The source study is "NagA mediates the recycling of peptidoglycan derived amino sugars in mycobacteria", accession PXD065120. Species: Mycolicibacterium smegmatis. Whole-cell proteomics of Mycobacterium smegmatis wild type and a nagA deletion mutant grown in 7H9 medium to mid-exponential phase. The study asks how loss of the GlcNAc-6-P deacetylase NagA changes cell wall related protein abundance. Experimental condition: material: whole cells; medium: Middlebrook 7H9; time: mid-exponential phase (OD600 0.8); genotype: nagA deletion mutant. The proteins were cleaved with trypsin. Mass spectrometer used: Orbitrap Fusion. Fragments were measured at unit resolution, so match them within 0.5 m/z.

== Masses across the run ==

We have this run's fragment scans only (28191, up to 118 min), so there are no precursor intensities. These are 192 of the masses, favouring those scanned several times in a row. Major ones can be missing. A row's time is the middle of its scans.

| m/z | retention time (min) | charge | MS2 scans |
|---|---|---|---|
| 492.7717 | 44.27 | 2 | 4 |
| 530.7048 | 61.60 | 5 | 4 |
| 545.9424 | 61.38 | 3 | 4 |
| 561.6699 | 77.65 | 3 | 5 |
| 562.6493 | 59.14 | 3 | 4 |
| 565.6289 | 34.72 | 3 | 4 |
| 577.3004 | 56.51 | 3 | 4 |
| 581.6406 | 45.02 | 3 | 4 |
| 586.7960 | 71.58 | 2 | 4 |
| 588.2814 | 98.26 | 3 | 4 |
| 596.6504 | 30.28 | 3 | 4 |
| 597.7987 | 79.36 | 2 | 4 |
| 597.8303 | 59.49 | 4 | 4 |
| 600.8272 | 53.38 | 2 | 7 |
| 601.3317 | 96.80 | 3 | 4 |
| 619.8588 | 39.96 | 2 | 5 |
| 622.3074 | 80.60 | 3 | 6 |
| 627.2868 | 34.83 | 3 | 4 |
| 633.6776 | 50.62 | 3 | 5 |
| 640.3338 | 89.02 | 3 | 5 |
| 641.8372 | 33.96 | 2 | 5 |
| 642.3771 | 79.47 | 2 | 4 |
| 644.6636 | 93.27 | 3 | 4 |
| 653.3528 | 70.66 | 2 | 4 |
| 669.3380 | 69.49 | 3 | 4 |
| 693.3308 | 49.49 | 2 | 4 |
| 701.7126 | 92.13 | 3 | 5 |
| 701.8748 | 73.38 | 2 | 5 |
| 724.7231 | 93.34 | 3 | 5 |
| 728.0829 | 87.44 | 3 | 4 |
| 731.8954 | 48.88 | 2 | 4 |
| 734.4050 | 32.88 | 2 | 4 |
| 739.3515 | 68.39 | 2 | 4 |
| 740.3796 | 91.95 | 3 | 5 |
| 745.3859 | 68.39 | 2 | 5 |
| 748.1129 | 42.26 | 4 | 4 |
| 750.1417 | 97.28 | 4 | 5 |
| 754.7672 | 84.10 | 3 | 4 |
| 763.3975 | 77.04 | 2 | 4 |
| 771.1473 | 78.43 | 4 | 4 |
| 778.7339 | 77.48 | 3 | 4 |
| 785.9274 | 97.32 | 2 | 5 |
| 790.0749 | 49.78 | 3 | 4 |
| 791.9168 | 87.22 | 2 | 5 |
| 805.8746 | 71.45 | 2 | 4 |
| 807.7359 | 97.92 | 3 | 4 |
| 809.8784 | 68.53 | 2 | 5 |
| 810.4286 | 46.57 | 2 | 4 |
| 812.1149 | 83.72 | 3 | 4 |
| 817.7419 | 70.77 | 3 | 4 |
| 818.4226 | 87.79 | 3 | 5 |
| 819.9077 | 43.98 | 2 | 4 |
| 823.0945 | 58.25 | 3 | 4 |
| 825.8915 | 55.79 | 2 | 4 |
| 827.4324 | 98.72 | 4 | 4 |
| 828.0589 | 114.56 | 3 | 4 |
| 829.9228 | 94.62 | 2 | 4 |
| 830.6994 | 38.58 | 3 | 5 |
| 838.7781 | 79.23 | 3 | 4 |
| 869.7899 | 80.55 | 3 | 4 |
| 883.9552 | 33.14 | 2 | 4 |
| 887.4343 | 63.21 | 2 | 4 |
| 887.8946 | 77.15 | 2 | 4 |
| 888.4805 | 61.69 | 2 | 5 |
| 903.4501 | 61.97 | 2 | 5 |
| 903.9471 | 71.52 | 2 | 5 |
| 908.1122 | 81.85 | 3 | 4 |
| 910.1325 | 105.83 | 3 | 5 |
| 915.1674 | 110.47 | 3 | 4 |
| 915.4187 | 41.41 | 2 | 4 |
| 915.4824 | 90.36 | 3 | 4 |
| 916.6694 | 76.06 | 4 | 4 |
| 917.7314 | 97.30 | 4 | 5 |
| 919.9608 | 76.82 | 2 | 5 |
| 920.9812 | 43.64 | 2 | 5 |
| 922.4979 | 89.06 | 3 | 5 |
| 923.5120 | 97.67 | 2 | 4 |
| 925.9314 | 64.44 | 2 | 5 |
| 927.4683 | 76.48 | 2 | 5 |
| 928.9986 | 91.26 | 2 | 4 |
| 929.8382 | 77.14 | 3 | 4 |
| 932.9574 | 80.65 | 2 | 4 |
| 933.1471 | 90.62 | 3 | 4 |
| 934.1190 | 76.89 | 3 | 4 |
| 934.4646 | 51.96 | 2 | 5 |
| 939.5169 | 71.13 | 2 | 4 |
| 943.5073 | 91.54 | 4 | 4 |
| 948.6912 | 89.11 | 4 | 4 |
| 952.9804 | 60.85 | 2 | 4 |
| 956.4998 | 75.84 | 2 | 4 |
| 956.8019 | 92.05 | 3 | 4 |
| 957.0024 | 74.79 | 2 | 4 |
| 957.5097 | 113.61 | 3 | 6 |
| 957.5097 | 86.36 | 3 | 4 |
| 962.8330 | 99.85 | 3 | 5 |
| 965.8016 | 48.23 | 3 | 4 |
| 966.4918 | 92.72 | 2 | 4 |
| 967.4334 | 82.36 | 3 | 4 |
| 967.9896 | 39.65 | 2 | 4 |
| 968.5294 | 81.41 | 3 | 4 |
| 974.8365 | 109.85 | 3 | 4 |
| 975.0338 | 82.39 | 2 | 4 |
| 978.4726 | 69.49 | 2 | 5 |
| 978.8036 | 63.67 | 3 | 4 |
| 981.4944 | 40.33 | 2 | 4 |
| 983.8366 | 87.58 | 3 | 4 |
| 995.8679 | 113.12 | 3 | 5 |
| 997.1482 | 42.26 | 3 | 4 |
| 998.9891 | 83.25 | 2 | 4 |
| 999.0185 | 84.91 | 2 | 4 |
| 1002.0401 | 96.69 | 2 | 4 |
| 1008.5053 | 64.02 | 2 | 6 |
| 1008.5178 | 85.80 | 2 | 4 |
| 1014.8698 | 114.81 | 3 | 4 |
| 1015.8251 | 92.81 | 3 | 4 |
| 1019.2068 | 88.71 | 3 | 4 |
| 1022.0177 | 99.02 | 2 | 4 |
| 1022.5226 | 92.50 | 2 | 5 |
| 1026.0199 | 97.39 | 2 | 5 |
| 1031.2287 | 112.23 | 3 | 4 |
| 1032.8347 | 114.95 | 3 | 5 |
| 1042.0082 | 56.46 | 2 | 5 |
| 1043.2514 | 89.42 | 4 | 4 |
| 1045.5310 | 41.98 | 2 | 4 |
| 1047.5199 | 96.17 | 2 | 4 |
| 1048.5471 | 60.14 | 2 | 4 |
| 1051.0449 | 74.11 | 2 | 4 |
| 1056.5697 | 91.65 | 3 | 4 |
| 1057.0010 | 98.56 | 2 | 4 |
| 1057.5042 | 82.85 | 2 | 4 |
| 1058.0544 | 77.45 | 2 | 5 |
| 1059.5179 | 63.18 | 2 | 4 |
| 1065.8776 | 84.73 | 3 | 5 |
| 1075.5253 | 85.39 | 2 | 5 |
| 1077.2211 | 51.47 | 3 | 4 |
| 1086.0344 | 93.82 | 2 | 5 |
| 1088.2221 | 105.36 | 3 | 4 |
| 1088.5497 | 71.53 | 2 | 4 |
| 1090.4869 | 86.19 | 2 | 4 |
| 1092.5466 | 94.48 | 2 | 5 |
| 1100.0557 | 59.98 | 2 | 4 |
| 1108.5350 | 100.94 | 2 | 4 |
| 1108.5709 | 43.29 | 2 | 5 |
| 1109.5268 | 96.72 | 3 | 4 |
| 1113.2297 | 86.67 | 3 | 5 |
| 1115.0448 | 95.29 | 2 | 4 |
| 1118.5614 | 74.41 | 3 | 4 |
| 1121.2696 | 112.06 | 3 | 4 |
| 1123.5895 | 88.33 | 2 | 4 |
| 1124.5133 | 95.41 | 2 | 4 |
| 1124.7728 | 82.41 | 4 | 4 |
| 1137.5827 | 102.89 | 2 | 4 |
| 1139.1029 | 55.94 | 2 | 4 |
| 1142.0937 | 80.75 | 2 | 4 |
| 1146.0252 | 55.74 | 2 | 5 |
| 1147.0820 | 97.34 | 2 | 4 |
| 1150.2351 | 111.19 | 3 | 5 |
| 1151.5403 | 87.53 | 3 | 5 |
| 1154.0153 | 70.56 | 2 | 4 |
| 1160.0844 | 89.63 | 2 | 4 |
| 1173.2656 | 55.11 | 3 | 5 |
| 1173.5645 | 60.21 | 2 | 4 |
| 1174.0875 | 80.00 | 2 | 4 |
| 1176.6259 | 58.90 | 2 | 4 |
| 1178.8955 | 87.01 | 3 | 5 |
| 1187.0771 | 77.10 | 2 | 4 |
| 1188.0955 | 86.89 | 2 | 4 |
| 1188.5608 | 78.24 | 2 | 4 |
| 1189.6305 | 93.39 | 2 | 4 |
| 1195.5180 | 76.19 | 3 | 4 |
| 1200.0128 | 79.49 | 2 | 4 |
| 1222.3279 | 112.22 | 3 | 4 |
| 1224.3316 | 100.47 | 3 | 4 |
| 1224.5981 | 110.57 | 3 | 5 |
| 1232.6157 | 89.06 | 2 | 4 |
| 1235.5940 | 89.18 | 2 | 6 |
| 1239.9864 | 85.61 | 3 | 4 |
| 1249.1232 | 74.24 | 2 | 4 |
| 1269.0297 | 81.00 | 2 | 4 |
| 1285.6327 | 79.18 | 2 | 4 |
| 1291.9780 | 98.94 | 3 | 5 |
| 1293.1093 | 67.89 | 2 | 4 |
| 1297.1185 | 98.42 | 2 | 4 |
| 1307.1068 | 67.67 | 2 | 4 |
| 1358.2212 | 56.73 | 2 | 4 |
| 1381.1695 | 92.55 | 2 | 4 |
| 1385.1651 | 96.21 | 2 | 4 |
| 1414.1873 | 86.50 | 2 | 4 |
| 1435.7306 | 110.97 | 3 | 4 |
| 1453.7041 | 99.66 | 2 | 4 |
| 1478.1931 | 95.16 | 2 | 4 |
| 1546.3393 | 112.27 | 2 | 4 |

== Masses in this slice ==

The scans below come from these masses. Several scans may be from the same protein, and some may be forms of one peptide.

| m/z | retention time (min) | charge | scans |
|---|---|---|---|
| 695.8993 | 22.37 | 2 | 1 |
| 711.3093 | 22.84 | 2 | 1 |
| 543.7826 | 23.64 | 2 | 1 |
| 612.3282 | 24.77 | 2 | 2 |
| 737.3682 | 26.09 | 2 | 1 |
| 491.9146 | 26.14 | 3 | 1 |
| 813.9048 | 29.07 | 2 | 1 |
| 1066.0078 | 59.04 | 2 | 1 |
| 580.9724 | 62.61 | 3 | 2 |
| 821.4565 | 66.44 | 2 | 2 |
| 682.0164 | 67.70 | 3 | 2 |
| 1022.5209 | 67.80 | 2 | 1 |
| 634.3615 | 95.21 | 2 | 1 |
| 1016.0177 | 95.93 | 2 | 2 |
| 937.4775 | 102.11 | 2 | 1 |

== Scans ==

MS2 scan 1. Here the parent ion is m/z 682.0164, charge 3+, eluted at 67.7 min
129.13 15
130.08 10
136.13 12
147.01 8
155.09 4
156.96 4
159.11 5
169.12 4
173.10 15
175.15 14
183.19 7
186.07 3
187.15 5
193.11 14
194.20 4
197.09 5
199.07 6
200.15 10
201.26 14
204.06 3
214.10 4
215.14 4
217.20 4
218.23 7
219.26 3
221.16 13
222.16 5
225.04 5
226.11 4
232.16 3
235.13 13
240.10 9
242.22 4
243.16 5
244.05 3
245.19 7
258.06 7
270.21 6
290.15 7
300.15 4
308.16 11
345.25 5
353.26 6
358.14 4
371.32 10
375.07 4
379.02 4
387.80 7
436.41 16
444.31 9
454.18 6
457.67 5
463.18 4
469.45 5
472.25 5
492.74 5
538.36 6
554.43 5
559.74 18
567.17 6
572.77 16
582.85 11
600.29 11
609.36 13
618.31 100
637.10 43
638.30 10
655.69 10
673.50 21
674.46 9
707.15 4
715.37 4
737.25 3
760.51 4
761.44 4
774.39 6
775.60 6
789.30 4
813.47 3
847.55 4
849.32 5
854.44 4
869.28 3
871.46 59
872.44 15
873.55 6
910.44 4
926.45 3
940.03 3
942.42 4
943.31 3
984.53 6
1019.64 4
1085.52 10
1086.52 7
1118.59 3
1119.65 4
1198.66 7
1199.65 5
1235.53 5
Assignment: LSSSTLEQLTIPHPSYDR - secure
Ion assignments:
136.13: immonium Y
173.10: a2
175.15: y1
183.19: b2-H2O
201.26: b2
270.21: b3-H2O
290.15: y2
436.41: y7++
600.29: y10++
637.10: y5
774.39: y6
854.44: y7-NH3
871.46: y7
872.44: y7 13C
984.53: y8
1085.52: y9
1086.52: y9 13C
1198.66: y10
1199.65: y10 13C

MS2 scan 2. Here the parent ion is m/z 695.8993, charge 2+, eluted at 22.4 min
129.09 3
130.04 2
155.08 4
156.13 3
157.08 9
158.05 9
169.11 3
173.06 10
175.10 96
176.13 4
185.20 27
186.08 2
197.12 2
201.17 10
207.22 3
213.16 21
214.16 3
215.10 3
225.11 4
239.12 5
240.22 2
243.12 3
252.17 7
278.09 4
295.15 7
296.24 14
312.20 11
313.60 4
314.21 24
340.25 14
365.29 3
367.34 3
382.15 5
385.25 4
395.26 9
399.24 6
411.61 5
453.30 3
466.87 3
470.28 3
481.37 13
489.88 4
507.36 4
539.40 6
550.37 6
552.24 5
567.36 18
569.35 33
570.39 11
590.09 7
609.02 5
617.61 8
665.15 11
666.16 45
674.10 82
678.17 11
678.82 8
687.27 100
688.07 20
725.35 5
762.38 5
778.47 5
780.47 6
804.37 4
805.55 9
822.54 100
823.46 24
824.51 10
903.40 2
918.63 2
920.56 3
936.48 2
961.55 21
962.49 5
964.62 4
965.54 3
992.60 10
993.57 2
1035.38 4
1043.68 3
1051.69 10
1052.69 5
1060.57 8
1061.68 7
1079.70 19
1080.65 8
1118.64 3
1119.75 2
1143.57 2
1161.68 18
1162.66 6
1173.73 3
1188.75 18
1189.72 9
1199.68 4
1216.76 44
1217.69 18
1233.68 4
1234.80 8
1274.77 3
Assignment: VLTVRPGTPASHR - secure
Ion assignments:
157.08: y1-H2O
158.05: y1-NH3
175.10: y1
185.20: a2
213.16: b2
295.15: y2-NH3
296.24: b3-H2O
312.20: y2
314.21: b3
382.15: y3-NH3
385.25: a4
395.26: b4-H2O
399.24: y3
453.30: y4-NH3
470.28: y4
489.88: y9++
539.40: y10++
550.37: y5-NH3
567.36: y5
569.35: b5
570.39: b5 13C
687.27: parent-H2O++
725.35: y7
804.37: y8-H2O
822.54: y8
823.46: y8 13C
961.55: y9-NH3
962.49: y9-NH3 13C
964.62: a10
992.60: b10
993.57: b10 13C
1051.69: a11
1060.57: y10-NH3
1079.70: b11
1080.65: b11 13C
1161.68: y11-NH3
1162.66: y11-NH3 13C
1199.68: b12-NH3
1216.76: b12
1217.69: b12 13C
1274.77: y12-NH3

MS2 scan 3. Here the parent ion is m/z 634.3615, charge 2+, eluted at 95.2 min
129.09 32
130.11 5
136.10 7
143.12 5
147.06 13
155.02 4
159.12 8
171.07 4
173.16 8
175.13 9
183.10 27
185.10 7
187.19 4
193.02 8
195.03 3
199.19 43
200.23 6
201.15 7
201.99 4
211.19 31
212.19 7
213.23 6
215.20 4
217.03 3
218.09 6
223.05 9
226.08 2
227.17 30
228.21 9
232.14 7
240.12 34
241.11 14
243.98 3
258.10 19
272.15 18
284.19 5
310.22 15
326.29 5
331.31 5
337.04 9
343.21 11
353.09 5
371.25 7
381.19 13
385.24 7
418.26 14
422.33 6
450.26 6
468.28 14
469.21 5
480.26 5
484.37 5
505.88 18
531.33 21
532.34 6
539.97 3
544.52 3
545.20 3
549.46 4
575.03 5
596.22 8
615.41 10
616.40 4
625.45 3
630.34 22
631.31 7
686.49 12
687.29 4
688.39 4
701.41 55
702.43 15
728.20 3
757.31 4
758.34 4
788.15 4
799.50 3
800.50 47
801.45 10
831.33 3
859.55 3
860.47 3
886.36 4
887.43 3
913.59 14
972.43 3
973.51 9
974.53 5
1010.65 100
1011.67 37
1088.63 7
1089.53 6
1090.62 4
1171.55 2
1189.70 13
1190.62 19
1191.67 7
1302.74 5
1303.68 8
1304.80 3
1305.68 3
Assignment: EQPLVAVLWGR - secure
Ion assignments:
159.12: immonium W
175.13: y1
215.20: y2-NH3
232.14: y2
240.12: b2-H2O
258.10: b2
337.04: b3-H2O
418.26: y3
450.26: b4-H2O
468.28: b4
469.21: b4 13C
505.88: y9++
531.33: y4
532.34: y4 13C
630.34: y5
631.31: y5 13C
701.41: y6
702.43: y6 13C
800.50: y7
801.45: y7 13C
913.59: y8
1010.65: y9
1011.67: y9 13C

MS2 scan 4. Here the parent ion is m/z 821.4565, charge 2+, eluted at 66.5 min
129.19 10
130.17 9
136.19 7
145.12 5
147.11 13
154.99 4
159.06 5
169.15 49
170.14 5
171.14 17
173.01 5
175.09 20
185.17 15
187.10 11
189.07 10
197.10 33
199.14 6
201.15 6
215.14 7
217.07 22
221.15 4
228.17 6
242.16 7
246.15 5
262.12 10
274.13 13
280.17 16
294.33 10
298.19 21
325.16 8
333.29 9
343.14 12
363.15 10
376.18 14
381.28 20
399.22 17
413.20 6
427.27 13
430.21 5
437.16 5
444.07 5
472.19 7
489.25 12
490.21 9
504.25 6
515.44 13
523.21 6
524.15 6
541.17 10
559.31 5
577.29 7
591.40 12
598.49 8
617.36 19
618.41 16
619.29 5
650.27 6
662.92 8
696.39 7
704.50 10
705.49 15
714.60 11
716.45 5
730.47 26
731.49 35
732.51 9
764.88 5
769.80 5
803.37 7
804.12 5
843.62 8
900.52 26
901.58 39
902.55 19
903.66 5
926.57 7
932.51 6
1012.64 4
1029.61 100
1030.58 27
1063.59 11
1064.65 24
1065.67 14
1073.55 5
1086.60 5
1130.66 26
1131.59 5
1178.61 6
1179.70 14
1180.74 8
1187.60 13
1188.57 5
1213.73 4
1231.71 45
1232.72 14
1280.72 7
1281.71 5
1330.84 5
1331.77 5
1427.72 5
Assignment: ITPVTTPEVISTVER - secure
Ion assignments:
175.09: y1
187.10: a2
197.10: b2-H2O
215.14: b2
294.33: b3-H2O
504.25: y4
515.44: y9++
591.40: y5
704.50: y6
714.60: y13++
803.37: y7
932.51: y8
1012.64: y9-NH3
1029.61: y9
1030.58: y9 13C
1130.66: y10
1131.59: y10 13C
1213.73: y11-H2O
1231.71: y11
1232.72: y11 13C
1330.84: y12
1331.77: y12 13C
1427.72: y13

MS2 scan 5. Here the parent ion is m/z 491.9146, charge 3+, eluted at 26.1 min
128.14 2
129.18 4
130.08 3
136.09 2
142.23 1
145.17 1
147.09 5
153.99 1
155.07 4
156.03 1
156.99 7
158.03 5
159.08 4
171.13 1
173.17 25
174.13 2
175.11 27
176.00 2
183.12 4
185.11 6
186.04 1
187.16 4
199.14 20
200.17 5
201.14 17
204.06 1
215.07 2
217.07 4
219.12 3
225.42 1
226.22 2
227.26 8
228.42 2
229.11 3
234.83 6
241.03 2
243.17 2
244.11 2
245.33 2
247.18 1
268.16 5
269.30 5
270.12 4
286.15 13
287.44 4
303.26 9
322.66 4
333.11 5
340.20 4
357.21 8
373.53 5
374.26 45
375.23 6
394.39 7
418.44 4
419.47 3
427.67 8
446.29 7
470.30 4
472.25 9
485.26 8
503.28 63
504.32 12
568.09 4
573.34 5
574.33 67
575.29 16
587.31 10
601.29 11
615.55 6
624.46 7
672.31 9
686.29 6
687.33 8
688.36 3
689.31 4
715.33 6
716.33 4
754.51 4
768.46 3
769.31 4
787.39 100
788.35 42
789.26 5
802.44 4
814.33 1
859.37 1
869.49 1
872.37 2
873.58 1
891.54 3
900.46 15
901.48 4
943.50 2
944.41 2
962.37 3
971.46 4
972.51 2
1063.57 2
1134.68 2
Assignment: TVRDEADLAEAQR - secure
Ion assignments:
173.17: a2
175.11: y1
183.12: b2-H2O
201.14: b2
286.15: y2-NH3
303.26: y2
340.20: b3-NH3
374.26: y3
375.23: y3 13C
394.39: b7++
472.25: b4
485.26: y4-H2O
503.28: y4
504.32: y4 13C
574.33: y5
575.29: y5 13C
601.29: b5
672.31: b6
787.39: b7
788.35: b7 13C
802.44: y7
900.46: b8
901.48: b8 13C
971.46: b9
972.51: b9 13C

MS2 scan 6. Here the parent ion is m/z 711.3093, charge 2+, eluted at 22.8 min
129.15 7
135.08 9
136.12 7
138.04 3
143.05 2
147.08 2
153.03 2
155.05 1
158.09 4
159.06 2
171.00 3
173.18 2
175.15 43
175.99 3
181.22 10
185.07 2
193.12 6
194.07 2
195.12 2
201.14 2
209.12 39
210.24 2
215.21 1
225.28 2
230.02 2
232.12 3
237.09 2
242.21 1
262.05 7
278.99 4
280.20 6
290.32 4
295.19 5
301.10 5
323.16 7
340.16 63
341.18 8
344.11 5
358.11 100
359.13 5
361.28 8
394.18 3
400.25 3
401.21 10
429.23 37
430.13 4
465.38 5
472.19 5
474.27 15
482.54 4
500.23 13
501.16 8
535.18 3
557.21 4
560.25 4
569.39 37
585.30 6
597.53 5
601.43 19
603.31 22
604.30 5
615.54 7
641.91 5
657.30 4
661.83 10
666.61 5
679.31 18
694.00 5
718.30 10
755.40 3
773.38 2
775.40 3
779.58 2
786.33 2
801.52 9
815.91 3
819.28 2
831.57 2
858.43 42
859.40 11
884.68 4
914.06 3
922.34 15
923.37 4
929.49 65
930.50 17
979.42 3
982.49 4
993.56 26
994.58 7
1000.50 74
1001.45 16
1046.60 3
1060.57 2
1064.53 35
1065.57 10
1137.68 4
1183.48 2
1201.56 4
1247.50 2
Assignment: GYHAAGM(ox)DEIADR - secure
Ion assignments:
158.09: y1-NH3
175.15: y1
193.12: a2
340.16: b3-H2O
358.11: b3
359.13: b3 13C
361.28: y3
401.21: a4
429.23: b4
430.13: b4 13C
472.19: a5
474.27: y4
500.23: b5
557.21: b6
585.30: y5-H2O
601.43: y11++
603.31: y5
604.30: y5 13C
718.30: y6
819.28: b8
922.34: y8
923.37: y8 13C
993.56: y9
994.58: y9 13C
1064.53: y10
1065.57: y10 13C
1183.48: y11-H2O
1201.56: y11
1247.50: b12

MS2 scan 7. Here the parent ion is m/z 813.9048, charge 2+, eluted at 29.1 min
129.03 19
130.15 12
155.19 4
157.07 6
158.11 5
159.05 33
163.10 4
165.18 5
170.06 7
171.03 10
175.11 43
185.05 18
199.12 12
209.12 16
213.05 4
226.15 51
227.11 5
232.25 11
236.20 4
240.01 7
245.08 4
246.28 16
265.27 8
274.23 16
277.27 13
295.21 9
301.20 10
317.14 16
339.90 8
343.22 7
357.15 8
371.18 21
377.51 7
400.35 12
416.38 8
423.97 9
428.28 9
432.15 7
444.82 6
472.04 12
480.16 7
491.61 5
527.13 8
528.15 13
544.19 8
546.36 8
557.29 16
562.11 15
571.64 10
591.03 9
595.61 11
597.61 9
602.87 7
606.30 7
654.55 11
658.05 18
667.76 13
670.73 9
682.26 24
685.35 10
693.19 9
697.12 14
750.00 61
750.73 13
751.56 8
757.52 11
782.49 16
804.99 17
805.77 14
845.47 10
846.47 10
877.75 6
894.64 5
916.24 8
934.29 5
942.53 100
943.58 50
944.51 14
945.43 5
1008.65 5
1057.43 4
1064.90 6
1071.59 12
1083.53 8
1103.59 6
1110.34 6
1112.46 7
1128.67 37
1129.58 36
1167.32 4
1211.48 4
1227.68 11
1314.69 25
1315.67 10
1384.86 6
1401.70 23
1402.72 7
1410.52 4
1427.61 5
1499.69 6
Assignment: KPSWGEPYHEVAAR - secure
Ion assignments:
157.07: y1-H2O
159.05: immonium W
175.11: y1
209.12: b2-NH3
226.15: b2
246.28: y2
295.21: b3-H2O
317.14: y3
416.38: y4
472.04: y8++
658.05: y11++
682.26: y6
685.35: b6
750.00: y13++
782.49: b7
804.99: parent-H2O++
845.47: y7
942.53: y8
943.58: y8 13C
1071.59: y9
1128.67: y10
1211.48: b10
1314.69: y11
1315.67: y11 13C
1401.70: y12
1402.72: y12 13C

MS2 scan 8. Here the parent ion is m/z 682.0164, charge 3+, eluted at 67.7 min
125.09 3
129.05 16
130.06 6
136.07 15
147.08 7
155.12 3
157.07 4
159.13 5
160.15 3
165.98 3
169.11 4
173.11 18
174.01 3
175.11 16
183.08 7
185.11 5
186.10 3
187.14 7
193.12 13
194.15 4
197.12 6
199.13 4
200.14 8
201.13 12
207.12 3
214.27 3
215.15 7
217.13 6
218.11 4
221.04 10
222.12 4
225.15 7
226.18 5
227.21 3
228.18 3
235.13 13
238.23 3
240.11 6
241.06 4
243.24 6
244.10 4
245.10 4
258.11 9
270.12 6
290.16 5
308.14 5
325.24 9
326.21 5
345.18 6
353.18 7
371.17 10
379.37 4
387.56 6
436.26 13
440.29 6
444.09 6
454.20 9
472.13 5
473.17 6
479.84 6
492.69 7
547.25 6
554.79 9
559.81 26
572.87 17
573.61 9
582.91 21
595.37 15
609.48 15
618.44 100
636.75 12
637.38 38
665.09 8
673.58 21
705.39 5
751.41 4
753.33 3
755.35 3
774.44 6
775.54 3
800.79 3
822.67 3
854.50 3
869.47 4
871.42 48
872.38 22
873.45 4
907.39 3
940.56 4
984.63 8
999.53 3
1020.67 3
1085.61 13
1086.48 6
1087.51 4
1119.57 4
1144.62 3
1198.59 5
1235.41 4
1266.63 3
Same precursor as scan 1 and at about the same time. Recurring here: scan 1's y1, y2, y5, y6, y7, y8, y9 and y10.
Assignment: LSSSTLEQLTIPHPSYDR - secure
Ion assignments:
136.07: immonium Y
173.11: a2
175.11: y1
183.08: b2-H2O
201.13: b2
270.12: b3-H2O
290.16: y2
436.26: y7++ or y3-NH3
637.38: y5
774.44: y6
775.54: y6 13C
871.42: y7
872.38: y7 13C
984.63: y8
1085.61: y9
1086.48: y9 13C
1198.59: y10

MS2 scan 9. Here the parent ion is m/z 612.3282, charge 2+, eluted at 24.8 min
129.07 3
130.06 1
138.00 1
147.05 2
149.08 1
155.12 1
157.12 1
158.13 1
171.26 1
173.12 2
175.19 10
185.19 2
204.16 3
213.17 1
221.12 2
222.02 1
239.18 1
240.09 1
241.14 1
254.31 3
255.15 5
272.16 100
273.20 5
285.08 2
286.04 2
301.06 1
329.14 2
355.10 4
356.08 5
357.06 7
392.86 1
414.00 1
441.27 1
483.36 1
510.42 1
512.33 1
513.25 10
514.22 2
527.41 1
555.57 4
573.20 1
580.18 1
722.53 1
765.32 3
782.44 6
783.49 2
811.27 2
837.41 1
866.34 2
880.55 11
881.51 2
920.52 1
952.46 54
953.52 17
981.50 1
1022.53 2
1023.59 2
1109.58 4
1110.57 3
Assignment: VAPGDGALRDPR - favoured
Ion assignments:
175.19: y1
254.31: y2-H2O
255.15: y2-NH3
272.16: y2
952.46: b10
953.52: b10 13C

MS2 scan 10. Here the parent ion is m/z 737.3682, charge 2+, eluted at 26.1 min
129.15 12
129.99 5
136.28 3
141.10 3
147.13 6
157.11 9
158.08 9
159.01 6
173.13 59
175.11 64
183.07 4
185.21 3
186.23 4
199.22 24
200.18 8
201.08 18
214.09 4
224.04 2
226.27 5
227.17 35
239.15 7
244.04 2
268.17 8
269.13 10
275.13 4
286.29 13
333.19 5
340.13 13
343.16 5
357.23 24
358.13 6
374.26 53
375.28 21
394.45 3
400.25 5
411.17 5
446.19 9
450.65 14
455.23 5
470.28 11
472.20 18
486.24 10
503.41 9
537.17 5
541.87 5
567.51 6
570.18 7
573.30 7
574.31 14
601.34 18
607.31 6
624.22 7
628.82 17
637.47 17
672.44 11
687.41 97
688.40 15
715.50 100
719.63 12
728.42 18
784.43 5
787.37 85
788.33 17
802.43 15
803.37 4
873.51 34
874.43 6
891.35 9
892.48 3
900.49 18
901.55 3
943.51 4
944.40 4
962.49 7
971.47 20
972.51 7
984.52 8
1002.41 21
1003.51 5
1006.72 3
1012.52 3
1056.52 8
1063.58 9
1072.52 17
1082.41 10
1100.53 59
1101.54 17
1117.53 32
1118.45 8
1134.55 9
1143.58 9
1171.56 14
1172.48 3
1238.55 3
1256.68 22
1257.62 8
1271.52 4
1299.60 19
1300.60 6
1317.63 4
Same neutral mass as scan 5, at another charge and at about the same time. The peaks in common include that scan's b7, b8, b9, y1, y3, y4, y5 and y7.
Assignment: TVRDEADLAEAQR - secure
Ion assignments:
157.11: y1-H2O
173.13: a2
175.11: y1
183.07: b2-H2O
201.08: b2
340.13: b3-NH3
357.23: b3
358.13: b3 13C
374.26: y3
455.23: b4-NH3
472.20: b4
486.24: y4-NH3 or b9++
503.41: y4
573.30: a5
574.31: y5
601.34: b5
637.47: y11++
672.44: b6
687.41: y6
688.40: y6 13C
728.42: parent-H2O++
784.43: y7-H2O
787.37: b7
788.33: b7 13C
802.43: y7
803.37: y7 13C
873.51: y8
874.43: y8 13C
900.49: b8
901.55: b8 13C
943.51: a9
971.47: b9
972.51: b9 13C
984.52: y9-H2O
1002.41: y9
1003.51: y9 13C
1072.52: a10
1100.53: b10
1101.54: b10 13C
1117.53: y10
1118.45: y10 13C
1143.58: a11
1171.56: b11
1172.48: b11 13C
1299.60: b12
1300.60: b12 13C

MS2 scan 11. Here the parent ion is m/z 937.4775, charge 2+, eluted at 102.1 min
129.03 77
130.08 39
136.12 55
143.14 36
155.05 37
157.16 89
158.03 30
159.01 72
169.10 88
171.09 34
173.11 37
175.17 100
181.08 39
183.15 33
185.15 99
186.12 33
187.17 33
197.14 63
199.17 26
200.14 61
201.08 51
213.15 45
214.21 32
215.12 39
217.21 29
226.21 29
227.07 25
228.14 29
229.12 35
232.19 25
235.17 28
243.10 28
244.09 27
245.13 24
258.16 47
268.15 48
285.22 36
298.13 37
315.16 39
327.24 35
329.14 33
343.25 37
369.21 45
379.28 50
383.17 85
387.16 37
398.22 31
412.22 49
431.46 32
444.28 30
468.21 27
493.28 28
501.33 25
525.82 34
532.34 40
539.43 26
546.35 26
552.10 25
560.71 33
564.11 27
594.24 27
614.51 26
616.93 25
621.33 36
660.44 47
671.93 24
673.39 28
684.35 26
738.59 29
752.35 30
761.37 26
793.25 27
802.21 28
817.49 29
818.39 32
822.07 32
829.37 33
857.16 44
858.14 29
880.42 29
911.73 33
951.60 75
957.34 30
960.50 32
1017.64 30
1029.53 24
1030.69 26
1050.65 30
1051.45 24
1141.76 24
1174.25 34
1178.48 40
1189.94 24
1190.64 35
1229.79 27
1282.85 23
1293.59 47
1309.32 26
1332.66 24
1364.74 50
Assignment: ALEPVADQVAQMGEFLR - secure
Ion assignments:
157.16: a2 or y1-H2O
175.17: y1
185.15: b2
525.82: y9++
546.35: y4-H2O
564.11: y4
621.33: y5
752.35: y6
880.42: y7
951.60: y8
1050.65: y9
1178.48: y10
1293.59: y11
1364.74: y12

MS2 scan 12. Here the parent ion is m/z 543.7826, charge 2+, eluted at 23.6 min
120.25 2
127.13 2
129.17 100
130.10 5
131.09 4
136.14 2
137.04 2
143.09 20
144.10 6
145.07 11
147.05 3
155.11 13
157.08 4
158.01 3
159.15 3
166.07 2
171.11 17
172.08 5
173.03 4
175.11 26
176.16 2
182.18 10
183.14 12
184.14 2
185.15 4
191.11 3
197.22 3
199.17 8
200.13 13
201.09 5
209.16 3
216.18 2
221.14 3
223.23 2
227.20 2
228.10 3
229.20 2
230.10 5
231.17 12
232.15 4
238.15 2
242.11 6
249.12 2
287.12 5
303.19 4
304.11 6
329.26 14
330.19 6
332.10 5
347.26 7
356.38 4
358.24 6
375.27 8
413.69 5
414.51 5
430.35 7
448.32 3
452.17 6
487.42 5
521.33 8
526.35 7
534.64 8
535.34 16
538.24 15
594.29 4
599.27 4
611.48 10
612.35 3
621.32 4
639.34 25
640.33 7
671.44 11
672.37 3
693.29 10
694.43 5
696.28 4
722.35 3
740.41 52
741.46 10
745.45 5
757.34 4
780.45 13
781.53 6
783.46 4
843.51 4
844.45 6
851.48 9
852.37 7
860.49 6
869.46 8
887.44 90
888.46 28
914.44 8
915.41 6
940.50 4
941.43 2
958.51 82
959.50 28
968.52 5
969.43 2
Assignment: KAFTTYAER - secure
Ion assignments:
136.14: immonium Y
157.08: y1-H2O
175.11: y1
182.18: b2-H2O
183.14: b2-NH3
200.13: b2
287.12: y2-NH3
304.11: y2
329.26: b3-H2O
347.26: b3
358.24: y3-NH3
375.27: y3
430.35: b4-H2O
448.32: b4
538.24: y4
621.32: y5-H2O
639.34: y5
640.33: y5 13C
722.35: y6-H2O
740.41: y6
741.46: y6 13C
783.46: b7
869.46: y7-H2O
887.44: y7
888.46: y7 13C
940.50: y8-H2O
958.51: y8
959.50: y8 13C

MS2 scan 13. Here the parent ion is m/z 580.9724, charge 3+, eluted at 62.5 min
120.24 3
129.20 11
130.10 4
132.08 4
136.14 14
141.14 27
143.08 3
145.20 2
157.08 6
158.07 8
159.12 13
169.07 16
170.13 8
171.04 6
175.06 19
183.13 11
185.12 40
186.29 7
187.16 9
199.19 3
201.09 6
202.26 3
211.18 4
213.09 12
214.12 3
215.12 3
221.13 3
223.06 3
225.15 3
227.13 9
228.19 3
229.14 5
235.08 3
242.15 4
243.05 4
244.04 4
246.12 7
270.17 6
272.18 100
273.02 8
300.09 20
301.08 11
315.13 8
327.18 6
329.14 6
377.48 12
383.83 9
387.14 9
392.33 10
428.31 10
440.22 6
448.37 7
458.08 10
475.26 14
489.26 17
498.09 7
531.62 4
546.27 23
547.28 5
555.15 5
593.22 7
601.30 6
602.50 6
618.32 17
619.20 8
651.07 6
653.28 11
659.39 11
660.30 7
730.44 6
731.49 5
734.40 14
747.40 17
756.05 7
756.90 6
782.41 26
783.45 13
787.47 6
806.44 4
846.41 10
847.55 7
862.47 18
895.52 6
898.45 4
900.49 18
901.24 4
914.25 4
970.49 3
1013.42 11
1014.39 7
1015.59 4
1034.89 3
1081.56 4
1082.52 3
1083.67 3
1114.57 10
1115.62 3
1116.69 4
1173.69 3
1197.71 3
Assignment: TARPLNELVEEGWAR - secure
Ion assignments:
157.08: y1-H2O
158.07: y1-NH3
159.12: immonium W
175.06: y1
229.14: y2-NH3
246.12: y2
329.14: b3
448.37: b8++
489.26: y4
601.30: y5-NH3
618.32: y5
619.20: y5 13C
653.28: b6
747.40: y6
782.41: b7
783.45: b7 13C
846.41: y7
847.55: y7 13C
895.52: b8

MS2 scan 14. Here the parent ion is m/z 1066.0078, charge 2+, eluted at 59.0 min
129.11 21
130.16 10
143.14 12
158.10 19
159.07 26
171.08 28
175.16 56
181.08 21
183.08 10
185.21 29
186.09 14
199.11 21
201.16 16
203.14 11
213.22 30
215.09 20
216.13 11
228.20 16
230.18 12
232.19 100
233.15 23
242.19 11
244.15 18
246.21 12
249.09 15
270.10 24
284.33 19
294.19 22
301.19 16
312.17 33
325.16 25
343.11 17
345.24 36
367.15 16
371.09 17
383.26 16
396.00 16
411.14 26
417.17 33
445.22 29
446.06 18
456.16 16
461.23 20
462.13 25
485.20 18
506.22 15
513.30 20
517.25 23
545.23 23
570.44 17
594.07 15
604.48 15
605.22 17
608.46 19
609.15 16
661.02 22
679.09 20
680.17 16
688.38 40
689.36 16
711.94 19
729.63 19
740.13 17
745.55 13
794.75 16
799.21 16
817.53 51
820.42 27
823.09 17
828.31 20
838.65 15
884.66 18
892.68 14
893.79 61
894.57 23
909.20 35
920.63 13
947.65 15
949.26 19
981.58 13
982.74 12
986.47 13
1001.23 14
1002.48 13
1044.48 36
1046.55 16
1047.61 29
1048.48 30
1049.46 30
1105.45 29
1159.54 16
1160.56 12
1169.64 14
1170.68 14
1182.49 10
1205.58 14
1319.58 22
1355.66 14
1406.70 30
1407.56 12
Assignment: GIGSPTIVSC(cam)DNIEGNGDVAR - secure
Ion assignments:
143.14: a2
158.10: y1-NH3
171.08: b2
175.16: y1
228.20: b3
246.21: y2
345.24: y3
513.30: b6
517.25: y5
608.46: b7-H2O
688.38: y7
689.36: y7 13C
817.53: y8
909.20: y17++
1044.48: y10
1159.54: y11
1160.56: y11 13C
1319.58: y12
1406.70: y13
1407.56: y13 13C

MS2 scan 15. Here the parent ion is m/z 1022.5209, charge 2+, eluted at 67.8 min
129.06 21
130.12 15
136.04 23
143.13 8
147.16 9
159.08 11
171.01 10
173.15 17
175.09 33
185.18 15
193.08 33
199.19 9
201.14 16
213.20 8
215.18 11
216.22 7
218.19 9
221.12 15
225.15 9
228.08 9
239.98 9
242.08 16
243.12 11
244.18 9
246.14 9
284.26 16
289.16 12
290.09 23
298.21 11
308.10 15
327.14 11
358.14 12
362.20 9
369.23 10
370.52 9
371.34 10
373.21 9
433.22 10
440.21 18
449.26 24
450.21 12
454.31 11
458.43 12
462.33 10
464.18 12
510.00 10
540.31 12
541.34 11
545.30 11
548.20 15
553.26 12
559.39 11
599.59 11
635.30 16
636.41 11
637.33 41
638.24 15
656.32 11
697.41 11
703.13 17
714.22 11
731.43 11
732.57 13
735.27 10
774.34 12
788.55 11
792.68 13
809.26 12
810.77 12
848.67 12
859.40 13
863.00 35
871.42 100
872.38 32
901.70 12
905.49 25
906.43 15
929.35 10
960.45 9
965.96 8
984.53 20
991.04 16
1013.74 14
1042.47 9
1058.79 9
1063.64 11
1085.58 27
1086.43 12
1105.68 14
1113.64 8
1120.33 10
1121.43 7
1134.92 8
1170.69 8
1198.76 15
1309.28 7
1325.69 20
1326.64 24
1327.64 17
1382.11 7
The same neutral mass as scan 1, in a different charge state and at about the same time. Recurring here: scan 1's y1, y2, y5, y6, y7, y8, y9 and y10.
Assignment: LSSSTLEQLTIPHPSYDR - secure
Ion assignments:
136.04: immonium Y
173.15: a2
175.09: y1
201.14: b2
290.09: y2
540.31: y4
637.33: y5
638.24: y5 13C
774.34: y6
871.42: y7
872.38: y7 13C
965.96: y17++
984.53: y8
1013.74: parent-H2O++
1042.47: b10-H2O
1085.58: y9
1086.43: y9 13C
1198.76: y10
1326.64: y11
1327.64: y11 13C

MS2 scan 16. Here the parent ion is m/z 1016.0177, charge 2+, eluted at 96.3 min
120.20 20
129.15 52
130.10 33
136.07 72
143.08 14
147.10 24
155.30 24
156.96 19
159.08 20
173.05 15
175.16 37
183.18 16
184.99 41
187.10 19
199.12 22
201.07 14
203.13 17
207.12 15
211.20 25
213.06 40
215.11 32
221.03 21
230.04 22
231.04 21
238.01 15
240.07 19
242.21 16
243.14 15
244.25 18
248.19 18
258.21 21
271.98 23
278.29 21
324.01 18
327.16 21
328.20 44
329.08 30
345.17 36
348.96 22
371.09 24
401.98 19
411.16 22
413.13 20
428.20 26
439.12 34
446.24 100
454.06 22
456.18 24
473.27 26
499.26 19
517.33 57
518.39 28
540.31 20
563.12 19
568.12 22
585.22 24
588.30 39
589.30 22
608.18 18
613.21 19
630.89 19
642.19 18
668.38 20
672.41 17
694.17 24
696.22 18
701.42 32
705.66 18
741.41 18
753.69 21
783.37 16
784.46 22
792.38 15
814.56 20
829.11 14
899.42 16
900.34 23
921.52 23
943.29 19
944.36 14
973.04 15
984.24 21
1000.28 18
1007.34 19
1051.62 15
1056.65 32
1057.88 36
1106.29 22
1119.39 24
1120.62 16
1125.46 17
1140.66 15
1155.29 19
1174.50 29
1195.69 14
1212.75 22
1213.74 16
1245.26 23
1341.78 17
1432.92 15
Assignment: YAPDDQEGVIELLAAPTTK - secure
Ion assignments:
129.15: y1-H2O
147.10: y1
207.12: a2
248.19: y2
428.20: y4-H2O
446.24: y4
499.26: y5-H2O
517.33: y5
588.30: y6
701.42: y7
814.56: y8
1056.65: y10
1195.69: y12-NH3
1212.75: y12
1213.74: y12 13C
1341.78: y13

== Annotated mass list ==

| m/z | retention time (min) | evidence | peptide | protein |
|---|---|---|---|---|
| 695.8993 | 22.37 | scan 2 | VLTVRPGTPASHR | ung |
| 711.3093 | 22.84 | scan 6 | GYHAAGM(ox)DEIADR | fasR |
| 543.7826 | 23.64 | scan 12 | KAFTTYAER | Mannitol dehydrogenase (I7G880) |
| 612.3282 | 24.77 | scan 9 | VAPGDGALRDPR (uncertain) | Phosphoglycerate mutase (I7G4H8), if the peptide is right |
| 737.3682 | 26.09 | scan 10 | TVRDEADLAEAQR | Pyridoxamine 5'-phosphate oxidase-related, FMN-binding protein (I7GF07) |
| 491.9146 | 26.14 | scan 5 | TVRDEADLAEAQR | Pyridoxamine 5'-phosphate oxidase-related, FMN-binding protein (I7GF07) |
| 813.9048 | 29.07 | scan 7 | KPSWGEPYHEVAAR | Phosphoglycerate mutase (I7G4H8) |
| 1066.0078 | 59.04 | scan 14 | GIGSPTIVSC(cam)DNIEGNGDVAR | Mannitol dehydrogenase (I7G880) |
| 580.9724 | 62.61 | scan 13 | TARPLNELVEEGWAR | ung |
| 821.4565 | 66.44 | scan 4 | ITPVTTPEVISTVER | Mannitol dehydrogenase (I7G880) |
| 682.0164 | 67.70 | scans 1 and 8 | LSSSTLEQLTIPHPSYDR | Mannitol dehydrogenase (I7G880) |
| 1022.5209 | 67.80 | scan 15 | LSSSTLEQLTIPHPSYDR | Mannitol dehydrogenase (I7G880) |
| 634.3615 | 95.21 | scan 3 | EQPLVAVLWGR | ung |
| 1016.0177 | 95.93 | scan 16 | YAPDDQEGVIELLAAPTTK | Mannitol dehydrogenase (I7G880) |
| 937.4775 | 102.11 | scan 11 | ALEPVADQVAQMGEFLR | ung |

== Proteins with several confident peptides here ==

- Scans 1, 4, 8, 12, 14, 15 and 16: 5 peptides of Mannitol dehydrogenase (MSMEI_5426, I7G880). These scans cover residues 28-45, 130-148, 184-213 and 236-250 of its 493 residues.
- Scans 2, 3, 11 and 13: 4 peptides of Uracil-DNA glycosylase (ung, A0QV01). These scans cover residues 2-33, 129-141 and 160-170 of its 227 residues.